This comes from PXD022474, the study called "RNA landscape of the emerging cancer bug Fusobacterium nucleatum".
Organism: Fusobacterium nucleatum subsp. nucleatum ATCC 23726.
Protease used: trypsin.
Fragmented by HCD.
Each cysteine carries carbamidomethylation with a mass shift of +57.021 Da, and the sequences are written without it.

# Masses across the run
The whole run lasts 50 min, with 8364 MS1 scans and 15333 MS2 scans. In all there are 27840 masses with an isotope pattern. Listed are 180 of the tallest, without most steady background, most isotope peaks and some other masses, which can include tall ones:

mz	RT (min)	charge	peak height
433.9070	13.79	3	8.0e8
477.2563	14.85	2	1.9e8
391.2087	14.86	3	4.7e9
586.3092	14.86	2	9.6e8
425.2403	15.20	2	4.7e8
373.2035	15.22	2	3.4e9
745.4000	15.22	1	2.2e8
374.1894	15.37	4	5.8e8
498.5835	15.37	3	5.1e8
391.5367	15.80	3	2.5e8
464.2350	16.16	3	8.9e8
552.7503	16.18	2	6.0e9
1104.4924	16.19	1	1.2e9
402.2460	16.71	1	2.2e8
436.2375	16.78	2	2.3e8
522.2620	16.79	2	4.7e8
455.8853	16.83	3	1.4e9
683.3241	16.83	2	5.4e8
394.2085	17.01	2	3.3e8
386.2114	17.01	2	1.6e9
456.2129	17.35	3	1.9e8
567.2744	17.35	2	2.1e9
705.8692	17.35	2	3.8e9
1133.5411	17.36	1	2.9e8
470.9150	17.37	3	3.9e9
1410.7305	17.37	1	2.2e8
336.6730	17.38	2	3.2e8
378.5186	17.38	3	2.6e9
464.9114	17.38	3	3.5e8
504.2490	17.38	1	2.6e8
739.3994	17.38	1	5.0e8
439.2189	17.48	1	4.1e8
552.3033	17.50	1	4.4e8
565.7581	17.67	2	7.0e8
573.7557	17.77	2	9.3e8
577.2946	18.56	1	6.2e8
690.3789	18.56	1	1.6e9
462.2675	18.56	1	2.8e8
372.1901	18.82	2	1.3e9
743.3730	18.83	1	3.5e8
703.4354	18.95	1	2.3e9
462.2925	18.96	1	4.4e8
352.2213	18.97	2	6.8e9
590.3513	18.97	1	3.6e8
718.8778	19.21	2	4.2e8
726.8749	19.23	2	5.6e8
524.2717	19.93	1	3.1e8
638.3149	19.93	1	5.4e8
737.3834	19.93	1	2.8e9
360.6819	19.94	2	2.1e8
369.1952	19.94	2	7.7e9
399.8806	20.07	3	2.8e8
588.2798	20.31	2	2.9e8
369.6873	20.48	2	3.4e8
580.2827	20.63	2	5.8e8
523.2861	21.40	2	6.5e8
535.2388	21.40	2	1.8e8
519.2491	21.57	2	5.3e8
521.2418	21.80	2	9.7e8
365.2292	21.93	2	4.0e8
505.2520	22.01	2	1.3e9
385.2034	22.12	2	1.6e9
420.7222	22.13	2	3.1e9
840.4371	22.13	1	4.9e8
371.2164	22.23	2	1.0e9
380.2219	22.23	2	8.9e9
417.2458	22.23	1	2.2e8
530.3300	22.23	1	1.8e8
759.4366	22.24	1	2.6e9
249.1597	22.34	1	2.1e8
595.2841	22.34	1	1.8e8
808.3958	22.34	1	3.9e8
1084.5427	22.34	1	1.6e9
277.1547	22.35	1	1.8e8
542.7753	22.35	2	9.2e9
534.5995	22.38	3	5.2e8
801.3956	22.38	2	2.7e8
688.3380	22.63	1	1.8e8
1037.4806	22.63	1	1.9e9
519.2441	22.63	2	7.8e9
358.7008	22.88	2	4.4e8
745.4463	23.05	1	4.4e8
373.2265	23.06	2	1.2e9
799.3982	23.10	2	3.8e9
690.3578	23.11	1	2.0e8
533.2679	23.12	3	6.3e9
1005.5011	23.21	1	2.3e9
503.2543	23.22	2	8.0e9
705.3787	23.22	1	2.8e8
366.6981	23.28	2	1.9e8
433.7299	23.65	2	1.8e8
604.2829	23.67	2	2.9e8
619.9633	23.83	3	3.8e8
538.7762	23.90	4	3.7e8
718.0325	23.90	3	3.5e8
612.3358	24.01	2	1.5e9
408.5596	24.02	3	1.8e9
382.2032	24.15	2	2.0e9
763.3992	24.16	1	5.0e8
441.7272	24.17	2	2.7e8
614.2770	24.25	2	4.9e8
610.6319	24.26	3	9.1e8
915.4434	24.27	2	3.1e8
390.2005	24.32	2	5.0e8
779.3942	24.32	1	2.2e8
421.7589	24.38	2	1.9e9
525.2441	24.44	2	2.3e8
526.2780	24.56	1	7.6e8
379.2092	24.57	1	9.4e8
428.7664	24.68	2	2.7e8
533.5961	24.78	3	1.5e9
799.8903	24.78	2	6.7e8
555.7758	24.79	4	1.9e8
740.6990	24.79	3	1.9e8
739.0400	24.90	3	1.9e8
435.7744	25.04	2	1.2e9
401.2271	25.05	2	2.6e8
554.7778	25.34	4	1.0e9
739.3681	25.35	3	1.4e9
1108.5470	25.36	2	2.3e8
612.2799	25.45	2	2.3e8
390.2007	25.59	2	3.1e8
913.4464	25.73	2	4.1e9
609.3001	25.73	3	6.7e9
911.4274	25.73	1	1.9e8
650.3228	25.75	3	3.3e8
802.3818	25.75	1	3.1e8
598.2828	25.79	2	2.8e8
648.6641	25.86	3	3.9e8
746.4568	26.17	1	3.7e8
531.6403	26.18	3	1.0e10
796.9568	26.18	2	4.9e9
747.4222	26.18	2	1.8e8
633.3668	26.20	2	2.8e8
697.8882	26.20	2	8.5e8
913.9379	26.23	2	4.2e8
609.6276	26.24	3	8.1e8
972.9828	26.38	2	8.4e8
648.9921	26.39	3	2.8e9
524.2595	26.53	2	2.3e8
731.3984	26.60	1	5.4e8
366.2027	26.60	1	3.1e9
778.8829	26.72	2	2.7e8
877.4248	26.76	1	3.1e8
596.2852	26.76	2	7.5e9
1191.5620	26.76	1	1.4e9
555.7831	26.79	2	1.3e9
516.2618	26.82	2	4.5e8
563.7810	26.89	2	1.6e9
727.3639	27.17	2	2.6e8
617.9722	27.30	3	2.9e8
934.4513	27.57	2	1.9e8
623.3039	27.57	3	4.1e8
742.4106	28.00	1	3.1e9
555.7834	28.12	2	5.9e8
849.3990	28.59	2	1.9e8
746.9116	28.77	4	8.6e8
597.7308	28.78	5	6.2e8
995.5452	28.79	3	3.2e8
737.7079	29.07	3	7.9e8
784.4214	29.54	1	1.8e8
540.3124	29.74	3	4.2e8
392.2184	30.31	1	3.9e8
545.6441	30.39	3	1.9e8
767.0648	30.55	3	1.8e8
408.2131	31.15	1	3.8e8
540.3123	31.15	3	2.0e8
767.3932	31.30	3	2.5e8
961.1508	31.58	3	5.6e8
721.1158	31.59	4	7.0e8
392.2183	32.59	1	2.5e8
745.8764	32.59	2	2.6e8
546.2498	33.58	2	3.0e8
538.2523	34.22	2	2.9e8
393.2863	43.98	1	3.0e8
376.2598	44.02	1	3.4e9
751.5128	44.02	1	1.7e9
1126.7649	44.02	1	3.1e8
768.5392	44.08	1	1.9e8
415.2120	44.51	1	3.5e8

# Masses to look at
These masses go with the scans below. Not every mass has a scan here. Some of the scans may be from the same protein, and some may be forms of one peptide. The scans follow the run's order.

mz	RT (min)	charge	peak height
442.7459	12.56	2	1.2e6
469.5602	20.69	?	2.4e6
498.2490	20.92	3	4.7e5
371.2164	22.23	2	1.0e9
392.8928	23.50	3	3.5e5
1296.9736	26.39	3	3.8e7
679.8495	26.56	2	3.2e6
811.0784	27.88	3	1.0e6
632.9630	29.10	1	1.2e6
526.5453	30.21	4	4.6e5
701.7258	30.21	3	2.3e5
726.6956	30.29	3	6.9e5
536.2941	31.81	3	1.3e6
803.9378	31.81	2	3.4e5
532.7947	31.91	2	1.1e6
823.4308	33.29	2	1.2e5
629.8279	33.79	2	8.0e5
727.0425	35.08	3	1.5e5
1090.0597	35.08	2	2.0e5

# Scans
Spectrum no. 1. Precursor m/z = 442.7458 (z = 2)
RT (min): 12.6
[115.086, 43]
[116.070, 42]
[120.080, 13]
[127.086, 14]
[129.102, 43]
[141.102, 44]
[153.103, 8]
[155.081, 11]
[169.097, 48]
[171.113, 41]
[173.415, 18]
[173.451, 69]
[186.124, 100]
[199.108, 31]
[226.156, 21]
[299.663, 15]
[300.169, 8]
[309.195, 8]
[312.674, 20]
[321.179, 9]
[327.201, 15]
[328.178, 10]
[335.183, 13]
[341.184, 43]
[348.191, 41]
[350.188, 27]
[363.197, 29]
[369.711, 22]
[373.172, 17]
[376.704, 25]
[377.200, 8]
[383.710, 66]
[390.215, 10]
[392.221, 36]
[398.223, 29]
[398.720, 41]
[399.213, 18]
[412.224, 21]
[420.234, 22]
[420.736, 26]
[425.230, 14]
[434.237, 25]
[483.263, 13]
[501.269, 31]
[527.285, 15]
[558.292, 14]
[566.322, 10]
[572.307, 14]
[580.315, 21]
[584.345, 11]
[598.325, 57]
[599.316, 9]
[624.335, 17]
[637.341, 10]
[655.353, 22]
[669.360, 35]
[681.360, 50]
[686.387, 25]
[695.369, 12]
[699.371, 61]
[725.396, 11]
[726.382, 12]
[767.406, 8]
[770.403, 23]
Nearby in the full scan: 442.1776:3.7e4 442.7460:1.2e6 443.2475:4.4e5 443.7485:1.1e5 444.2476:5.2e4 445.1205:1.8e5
Best match: unknown

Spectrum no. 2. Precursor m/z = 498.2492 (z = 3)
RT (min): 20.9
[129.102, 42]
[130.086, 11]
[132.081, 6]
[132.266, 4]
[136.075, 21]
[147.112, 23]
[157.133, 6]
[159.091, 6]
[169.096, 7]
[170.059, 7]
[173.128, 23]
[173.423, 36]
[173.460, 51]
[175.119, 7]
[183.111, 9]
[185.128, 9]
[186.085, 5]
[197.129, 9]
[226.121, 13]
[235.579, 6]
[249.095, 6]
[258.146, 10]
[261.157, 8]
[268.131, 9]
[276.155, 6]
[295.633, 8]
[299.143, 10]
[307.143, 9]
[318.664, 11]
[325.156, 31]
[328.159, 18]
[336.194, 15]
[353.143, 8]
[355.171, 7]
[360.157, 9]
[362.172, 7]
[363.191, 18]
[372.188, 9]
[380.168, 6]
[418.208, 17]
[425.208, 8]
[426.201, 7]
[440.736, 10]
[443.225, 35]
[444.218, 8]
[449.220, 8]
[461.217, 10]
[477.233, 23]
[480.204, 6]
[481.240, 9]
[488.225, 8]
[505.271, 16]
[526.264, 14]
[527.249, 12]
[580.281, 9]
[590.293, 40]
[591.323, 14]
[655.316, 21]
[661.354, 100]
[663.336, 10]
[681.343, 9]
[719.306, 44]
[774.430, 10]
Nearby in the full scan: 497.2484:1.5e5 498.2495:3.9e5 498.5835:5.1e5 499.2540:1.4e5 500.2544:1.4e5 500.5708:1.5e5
Best match: KNEAM(ox)EIALNSEK, confident
Protein: Putative adenylate-forming enzyme (paaK, D5RCS8)
Assigned peaks: 129.102 y1-H2O+; 130.086 y1-NH3+; 147.112 y1+; 226.121 b2-NH3+; 258.146 y2-H2O+; 276.155 y2+; 295.633 b5++; 360.157 b6++; 363.191 y3+; 372.188 b3+; 425.208 b4-H2O+; 426.201 b4-NH3+; 443.225 b4+; 477.233 y4+; 526.264 b5-CH4SO+; 661.354 y6+; 719.306 b6+; 774.430 y7+

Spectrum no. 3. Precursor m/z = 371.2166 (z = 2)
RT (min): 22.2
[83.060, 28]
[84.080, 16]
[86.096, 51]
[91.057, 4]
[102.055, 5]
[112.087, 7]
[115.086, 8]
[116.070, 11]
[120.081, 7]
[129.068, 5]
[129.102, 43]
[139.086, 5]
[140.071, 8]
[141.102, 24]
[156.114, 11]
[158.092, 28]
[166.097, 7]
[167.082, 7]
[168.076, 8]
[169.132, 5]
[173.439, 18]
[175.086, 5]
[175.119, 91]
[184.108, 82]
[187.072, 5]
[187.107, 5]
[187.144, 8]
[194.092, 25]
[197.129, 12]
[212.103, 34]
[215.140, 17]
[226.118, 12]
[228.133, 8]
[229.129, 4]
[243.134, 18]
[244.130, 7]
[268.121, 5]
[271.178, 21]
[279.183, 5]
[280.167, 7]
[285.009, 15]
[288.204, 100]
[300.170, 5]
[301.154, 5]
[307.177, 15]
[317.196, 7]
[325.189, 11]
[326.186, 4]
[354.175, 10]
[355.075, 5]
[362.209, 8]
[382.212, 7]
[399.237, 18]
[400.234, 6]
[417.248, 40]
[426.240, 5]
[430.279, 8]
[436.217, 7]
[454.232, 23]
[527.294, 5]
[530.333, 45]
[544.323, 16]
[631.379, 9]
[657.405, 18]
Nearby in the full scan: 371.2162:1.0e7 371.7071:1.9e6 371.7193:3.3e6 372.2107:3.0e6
Best match: no confident match

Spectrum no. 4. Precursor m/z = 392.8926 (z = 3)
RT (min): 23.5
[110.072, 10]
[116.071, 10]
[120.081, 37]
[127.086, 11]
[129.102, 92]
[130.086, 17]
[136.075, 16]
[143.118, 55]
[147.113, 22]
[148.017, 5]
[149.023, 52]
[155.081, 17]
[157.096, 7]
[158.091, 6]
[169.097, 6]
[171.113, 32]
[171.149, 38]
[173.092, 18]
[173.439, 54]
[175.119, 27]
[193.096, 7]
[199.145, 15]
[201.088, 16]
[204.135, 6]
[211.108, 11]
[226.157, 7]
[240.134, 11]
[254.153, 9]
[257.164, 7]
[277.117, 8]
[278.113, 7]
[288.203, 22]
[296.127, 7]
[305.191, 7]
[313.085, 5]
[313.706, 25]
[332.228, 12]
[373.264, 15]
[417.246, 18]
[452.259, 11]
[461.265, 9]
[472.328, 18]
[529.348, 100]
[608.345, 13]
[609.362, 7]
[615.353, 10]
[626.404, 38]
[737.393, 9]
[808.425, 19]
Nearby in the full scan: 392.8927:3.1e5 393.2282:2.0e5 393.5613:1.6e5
Best match: VVAVAEFEKGK, confident
Protein: Glutamate dehydrogenase (gluD, D5RE87)
Assigned peaks: 120.081 imm F; 129.102 y1-H2O+; 130.086 y1-NH3+; 147.113 y1+; 171.149 a2+; 199.145 b2+; 204.135 y2+; 332.228 y3+; 461.265 y4+; 608.345 y5+; 737.393 y6+; 808.425 y7+
Looks chimeric with: GVPGVVVR, charge 2, m/z 391.75; its peaks: 157.096 b2+; 175.119 y1+; 254.153 b3+; 472.328 y4+; 529.348 y5+; 626.404 y6+

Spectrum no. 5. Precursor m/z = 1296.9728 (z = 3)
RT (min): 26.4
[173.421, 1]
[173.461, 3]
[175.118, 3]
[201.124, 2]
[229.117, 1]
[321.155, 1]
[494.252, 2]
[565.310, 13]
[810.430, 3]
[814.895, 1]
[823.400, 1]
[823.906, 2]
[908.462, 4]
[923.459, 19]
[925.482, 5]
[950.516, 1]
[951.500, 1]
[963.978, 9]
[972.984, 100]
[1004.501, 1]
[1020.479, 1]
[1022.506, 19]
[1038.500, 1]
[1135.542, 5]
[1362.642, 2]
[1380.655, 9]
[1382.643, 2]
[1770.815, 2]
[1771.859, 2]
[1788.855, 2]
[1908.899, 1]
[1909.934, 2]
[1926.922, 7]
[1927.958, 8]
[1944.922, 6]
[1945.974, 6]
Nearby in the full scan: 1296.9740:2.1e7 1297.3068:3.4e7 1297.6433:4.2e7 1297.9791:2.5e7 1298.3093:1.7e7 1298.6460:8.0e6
Best match: IIKDIQYQYAETSNSCTYSVMIIYDTWAEKVR, doubtful
Assigned peaks: 175.118 y1+; 494.252 y8-NH3++; 1004.501 y8+; 1362.642 y23++

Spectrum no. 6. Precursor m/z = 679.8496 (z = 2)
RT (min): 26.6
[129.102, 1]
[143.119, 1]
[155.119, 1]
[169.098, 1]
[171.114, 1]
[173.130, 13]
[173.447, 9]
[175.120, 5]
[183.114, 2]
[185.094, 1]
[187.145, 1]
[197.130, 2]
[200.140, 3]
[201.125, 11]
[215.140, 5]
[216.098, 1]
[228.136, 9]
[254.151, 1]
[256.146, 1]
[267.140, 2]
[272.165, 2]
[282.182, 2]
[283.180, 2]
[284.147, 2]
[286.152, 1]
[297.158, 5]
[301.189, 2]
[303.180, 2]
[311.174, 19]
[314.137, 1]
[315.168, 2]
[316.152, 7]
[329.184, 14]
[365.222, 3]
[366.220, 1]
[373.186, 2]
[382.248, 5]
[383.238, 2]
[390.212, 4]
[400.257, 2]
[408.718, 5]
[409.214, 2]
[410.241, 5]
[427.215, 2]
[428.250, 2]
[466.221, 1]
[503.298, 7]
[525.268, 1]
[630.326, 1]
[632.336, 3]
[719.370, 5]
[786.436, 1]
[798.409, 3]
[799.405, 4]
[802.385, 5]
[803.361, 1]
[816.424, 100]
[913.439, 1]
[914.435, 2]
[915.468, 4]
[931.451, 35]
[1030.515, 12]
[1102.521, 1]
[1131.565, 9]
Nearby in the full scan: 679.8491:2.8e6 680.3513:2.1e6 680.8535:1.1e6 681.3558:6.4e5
Best match: GGITVDPSELSQR, confident
Protein: Glutamate dehydrogenase (gluD, D5RE87)
Assigned peaks: 143.119 int(GI-CO); 171.114 int(GI); 173.130 int(TV-CO); 175.120 y1+; 183.114 int(TV-H2O); 185.094 int(PS); 187.145 int(IT-CO); 197.130 int(IT-H2O); 200.140 a3+; 201.125 int(TV); 215.140 int(IT); 216.098 int(SQ); 228.136 b3+; 286.152 y2-NH3+; 301.189 a4+; 303.180 y2+; 311.174 b4-H2O+; 314.137 int(PSE); 316.152 int(TVD); 329.184 b4+; 373.186 y3-NH3+; 390.212 y3+; 400.257 a5+; 408.718 y7++; 410.241 b5-H2O+; 428.250 b5+; 466.221 y8++; 503.298 y4+; 525.268 b6-H2O+; 632.336 y5+; 719.370 y6+; 798.409 y7-H2O+; 799.405 y7-NH3+; 816.424 y7+; 913.439 y8-H2O+; 914.435 y8-NH3+; 931.451 y8+; 1030.515 y9+; 1131.565 y10+

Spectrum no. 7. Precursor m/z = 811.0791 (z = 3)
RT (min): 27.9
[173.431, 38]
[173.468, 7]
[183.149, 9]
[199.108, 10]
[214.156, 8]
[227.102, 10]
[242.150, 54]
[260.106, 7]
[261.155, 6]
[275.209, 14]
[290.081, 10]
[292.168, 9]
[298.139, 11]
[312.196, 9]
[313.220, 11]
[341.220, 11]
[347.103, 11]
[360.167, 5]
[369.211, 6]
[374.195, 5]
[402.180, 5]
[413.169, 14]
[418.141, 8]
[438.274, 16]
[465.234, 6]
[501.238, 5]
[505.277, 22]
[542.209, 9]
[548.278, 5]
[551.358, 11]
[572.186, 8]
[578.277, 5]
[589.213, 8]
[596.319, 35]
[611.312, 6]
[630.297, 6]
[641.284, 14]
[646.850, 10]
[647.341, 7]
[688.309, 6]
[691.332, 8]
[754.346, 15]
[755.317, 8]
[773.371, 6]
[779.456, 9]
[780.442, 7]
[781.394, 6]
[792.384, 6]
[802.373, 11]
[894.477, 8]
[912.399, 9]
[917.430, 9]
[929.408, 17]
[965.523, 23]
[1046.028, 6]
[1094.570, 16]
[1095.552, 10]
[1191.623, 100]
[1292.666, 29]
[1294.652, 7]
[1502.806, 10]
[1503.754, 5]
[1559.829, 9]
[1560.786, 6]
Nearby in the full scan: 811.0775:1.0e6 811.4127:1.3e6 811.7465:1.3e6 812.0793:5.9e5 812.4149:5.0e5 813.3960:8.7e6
Best match: AGIVCEGANGPITPEADEVLYKK, confident
Protein: Glutamate dehydrogenase (gluD, D5RE87)
Assigned peaks: 199.108 int(TP); 214.156 a3+; 227.102 int(PE); 242.150 b3+; 260.106 int(VC); 275.209 y2+; 290.081 int(CE); 292.168 int(YK); 298.139 int(PEA); 341.220 b4+; 347.103 int(CEG); 369.211 int(GPIT); 413.169 int(PEAD); 418.141 int(CEGA); 438.274 y3+; 542.209 int(PEADE); 551.358 y4+; 596.319 y10++; 630.297 b6+; 641.284 int(PEADEV); 646.850 y11++; 779.456 y6+; 894.477 y7+; 912.399 b10-NH3+; 929.408 b10+; 965.523 y8+; 1046.028 y19++; 1094.570 y9+; 1095.552 y20++; 1191.623 y10+; 1292.666 y11+; 1502.806 y13+; 1559.829 y14+

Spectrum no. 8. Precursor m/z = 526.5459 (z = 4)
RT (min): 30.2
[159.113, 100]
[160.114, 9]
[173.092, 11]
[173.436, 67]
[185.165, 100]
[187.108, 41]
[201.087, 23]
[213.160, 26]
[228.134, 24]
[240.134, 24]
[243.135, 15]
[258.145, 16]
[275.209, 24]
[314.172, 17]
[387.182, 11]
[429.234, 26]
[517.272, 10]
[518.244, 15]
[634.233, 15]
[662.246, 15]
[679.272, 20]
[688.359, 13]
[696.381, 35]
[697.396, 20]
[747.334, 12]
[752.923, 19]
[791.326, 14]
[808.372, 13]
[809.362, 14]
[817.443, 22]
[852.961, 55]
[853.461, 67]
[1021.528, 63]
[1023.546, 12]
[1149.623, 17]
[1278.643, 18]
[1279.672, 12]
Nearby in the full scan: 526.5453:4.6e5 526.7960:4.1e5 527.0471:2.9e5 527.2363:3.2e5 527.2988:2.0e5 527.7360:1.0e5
Best match: VISVAEILEKPDEEYIKK, confident
Protein: Putative adenylate-forming enzyme (paaK, D5RCS8)
Assigned peaks: 185.165 a2+; 213.160 b2+; 240.134 int(SVA-H2O); 258.145 int(SVA); 275.209 y2+; 314.172 int(AEI); 696.381 y11++; 752.923 y12++; 817.443 y13++; 852.961 y14++; 853.461 y14++ 13C; 1021.528 y8+; 1149.623 y9+

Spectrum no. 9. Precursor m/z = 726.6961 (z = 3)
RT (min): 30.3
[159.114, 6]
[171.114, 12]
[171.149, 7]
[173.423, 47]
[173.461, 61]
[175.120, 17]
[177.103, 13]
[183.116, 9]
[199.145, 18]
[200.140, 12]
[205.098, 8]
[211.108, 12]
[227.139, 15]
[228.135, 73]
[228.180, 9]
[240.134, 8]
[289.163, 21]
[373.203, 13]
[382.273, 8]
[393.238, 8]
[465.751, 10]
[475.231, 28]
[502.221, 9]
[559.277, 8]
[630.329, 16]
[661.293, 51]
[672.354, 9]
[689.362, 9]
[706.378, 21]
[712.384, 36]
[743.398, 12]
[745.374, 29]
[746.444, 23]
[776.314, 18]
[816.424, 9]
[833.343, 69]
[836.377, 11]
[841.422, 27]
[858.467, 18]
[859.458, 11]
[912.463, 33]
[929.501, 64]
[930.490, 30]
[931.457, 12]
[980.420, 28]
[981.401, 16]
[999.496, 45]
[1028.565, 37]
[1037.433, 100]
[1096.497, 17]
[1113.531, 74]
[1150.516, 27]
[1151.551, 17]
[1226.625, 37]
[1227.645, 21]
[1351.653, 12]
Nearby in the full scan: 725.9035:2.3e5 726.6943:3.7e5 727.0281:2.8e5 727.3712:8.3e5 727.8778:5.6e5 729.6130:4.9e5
Best match: SVLKDSDIAVLGFGDGEGENR, confident
Protein: Cell division protein FtsZ (ftsZ, D5RBA6)
Assigned peaks: 159.114 a2+; 171.114 int(AV); 175.120 y1+; 177.103 int(GF-CO); 205.098 int(GF); 289.163 y2+; 475.231 y4+; 661.293 y6+; 745.374 b7+; 776.314 y7+; 833.343 y8+; 841.422 b8-NH3+; 858.467 b8+; 912.463 b9-NH3+; 929.501 b9+; 980.420 y9+; 1028.565 b10+; 1037.433 y10+; 1150.516 y11+

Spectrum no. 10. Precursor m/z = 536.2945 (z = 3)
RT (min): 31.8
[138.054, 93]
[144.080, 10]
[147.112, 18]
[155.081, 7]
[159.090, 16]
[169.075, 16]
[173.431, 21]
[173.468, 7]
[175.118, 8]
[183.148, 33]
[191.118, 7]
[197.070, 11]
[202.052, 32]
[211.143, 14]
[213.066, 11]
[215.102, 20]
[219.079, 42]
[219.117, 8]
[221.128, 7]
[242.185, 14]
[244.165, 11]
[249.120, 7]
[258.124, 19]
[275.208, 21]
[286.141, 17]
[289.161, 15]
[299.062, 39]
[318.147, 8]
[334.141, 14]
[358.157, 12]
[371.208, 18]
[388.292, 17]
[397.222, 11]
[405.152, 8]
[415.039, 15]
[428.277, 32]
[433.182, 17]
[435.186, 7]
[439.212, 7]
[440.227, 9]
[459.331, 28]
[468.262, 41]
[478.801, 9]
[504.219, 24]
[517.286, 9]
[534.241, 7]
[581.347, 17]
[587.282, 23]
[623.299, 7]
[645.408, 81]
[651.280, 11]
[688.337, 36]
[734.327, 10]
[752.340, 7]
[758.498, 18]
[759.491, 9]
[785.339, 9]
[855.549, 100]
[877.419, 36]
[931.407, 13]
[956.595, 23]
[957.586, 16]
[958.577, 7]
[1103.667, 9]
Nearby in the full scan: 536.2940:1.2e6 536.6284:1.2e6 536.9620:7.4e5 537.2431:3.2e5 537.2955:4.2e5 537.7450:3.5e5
Best match: AM(ox)VDAFTPIWALKK, confident
Protein: Glutamate dehydrogenase (gluD, D5RE87)
Assigned peaks: 147.112 y1+; 155.081 b2-CH4SO+; 159.090 imm W; 219.079 b2+; 275.208 y2+; 286.141 int(VDA); 318.147 b3+; 334.141 int(DAF); 371.208 int(IWA); 388.292 y3+; 397.222 int(PIW); 428.277 y7++; 433.182 b4+; 435.186 int(DAFT); 459.331 y4+; 468.262 int(PIWA); 478.801 y8++; 504.219 b5+; 581.347 int(PIWAL); 587.282 b6-CH4SO+; 645.408 y5+; 651.280 b6+; 734.327 b7-H2O+; 752.340 b7+; 758.498 y6+; 855.549 y7+; 956.595 y8+; 1103.667 y9+

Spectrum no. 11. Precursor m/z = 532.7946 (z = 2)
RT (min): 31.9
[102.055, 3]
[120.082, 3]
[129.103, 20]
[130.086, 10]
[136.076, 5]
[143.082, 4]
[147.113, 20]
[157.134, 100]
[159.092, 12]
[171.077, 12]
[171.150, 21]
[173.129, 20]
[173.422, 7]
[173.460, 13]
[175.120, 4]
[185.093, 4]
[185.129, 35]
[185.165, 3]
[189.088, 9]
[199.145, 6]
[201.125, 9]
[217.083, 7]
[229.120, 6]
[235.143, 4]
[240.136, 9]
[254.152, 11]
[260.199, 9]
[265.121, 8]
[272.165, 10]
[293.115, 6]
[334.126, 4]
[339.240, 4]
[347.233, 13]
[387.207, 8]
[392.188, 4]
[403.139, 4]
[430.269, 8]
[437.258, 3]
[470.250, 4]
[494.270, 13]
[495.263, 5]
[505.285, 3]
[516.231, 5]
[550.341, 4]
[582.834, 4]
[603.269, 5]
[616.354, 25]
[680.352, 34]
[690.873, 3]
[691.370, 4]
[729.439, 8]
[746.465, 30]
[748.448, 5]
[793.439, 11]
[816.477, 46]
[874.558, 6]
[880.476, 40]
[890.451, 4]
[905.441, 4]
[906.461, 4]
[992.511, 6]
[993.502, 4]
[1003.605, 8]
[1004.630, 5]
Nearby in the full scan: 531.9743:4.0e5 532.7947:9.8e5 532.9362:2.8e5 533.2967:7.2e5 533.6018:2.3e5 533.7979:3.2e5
Best match: ALSLWM(ox)SIK, tentative; alternatively ALSIWM(ox)SIK, tentative
Protein: Glutamate dehydrogenase (gluD, D5RE87)
Assigned peaks (top candidate): 129.103 y1-H2O+; 130.086 y1-NH3+; 147.113 y1+; 157.134 a2+; 159.092 imm W; 173.129 int(LS-CO); 185.129 b2+; 201.125 int(LS); 254.152 b3-H2O+; 260.199 y2+; 272.165 b3+; 334.126 int(WM(ox)); 347.233 y3+; 387.207 int(SLW); 430.269 y4-CH4SO+; 494.270 y4+; 616.354 y5-CH4SO+; 680.352 y5+; 729.439 y6-CH4SO+; 793.439 y6+; 816.477 y7-CH4SO+; 880.476 y7+
Looks chimeric with: VVEYVEKPVIVYR, charge 3, m/z 531.64; its peaks: 175.120 y1+; 199.145 b2+; 437.258 y3+; 550.341 y4+; 746.465 y6+; 874.558 y7+; 1003.605 y8+

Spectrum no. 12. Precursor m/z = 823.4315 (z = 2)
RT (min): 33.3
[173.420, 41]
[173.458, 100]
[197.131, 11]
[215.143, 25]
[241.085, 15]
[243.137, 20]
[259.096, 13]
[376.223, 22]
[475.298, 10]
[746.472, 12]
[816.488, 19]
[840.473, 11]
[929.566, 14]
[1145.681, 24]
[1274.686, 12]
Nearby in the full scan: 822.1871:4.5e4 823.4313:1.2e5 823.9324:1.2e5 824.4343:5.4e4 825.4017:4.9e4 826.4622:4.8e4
Best match: ELEESELDLIVAGTK, fairly confident
Protein: Polyribonucleotide nucleotidyltransferase (pnp, Q8RIA1)
Assigned peaks: 215.143 a2+; 243.137 b2+; 376.223 y4+; 475.298 y5+; 816.488 y8+; 929.566 y9+; 1274.686 y12+

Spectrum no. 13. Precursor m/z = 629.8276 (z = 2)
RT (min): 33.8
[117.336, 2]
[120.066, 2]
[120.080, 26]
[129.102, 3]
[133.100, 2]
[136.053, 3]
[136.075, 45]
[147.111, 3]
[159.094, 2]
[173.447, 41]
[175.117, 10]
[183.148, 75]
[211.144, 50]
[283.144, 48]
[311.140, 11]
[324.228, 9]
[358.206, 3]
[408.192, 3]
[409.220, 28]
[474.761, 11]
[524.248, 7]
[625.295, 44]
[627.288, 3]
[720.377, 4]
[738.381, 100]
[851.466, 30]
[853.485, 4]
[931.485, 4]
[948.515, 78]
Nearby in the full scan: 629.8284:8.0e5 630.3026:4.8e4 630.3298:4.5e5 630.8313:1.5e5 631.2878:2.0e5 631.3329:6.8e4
Best match: FYPIITDFSR, confident
Protein: Putative adenylate-forming enzyme (paaK, D5RCS8)
Assigned peaks: 120.080 imm F; 136.075 imm Y; 175.117 y1+; 183.148 int(PI-CO); 211.144 int(PI); 283.144 a2+; 311.140 b2+; 324.228 int(PII); 408.192 b3+; 409.220 y3+; 474.761 y8++; 524.248 y4+; 625.295 y5+; 720.377 y6-H2O+; 738.381 y6+; 851.466 y7+; 931.485 y8-NH3+; 948.515 y8+

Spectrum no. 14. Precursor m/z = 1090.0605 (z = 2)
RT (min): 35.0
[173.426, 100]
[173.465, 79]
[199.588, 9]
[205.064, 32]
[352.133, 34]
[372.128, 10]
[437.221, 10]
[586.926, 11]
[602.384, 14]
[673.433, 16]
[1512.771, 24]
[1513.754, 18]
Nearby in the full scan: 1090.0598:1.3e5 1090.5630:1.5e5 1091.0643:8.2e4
Best match: GM(ox)FITTPEEQGIWAGTILAK, tentative
Protein: Putative adenylate-forming enzyme (paaK, D5RCS8), if the peptide is right
Assigned peaks: 205.064 b2+; 352.133 b3+; 602.384 y6+; 673.433 y7+

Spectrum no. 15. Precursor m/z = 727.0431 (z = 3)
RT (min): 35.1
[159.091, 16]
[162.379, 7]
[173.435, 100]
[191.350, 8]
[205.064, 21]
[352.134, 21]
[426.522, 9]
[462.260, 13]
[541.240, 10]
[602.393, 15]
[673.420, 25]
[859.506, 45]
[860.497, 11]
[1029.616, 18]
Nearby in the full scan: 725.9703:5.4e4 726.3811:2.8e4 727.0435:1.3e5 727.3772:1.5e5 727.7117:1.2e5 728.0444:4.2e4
Best match: GM(ox)FITTPEEQGIWAGTILAK, fairly confident
Protein: Putative adenylate-forming enzyme (paaK, D5RCS8)
Assigned peaks: 159.091 imm W; 205.064 b2+; 352.134 b3+; 602.393 y6+; 673.420 y7+; 859.506 y8+; 1029.616 y10+

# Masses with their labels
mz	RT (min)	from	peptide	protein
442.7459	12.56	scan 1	not assigned	-
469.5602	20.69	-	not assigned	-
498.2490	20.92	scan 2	KNEAM(ox)EIALNSEK	paaK
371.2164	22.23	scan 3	not assigned	-
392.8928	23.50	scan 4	VVAVAEFEKGK	gluD
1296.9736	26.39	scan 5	IIKDIQYQYAETSNSCTYSVMIIYDTWAEKVR (only a guess)	-
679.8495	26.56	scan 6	GGITVDPSELSQR	gluD
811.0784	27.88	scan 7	AGIVCEGANGPITPEADEVLYKK	gluD
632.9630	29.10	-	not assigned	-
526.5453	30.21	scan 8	VISVAEILEKPDEEYIKK	paaK
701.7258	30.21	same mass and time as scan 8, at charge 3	VISVAEILEKPDEEYIKK	paaK
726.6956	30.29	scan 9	SVLKDSDIAVLGFGDGEGENR	ftsZ
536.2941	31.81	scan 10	AM(ox)VDAFTPIWALKK	gluD
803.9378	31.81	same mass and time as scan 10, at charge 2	AM(ox)VDAFTPIWALKK	gluD
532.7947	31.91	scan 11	ALSLWM(ox)SIK (I or L uncertain)	gluD
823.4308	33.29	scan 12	ELEESELDLIVAGTK	pnp
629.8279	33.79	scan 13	FYPIITDFSR	paaK
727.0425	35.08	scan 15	GM(ox)FITTPEEQGIWAGTILAK	paaK
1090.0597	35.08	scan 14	GM(ox)FITTPEEQGIWAGTILAK (uncertain)	paaK, if the peptide is right

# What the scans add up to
- Scans 2, 8, 13 and 15: 4 peptides of Putative adenylate-forming enzyme (paaK, D5RCS8). These scans cover residues 85-97, 121-140, 223-240 and 286-295 of its 431 residues. Scan 14 may belong here too.
- Scans 4, 6, 7, 10 and 11: 5 peptides of Glutamate dehydrogenase (gluD, D5RE87). These scans cover residues 87-95, 108-120, 238-248, 314-336 and 379-392 of its 425 residues.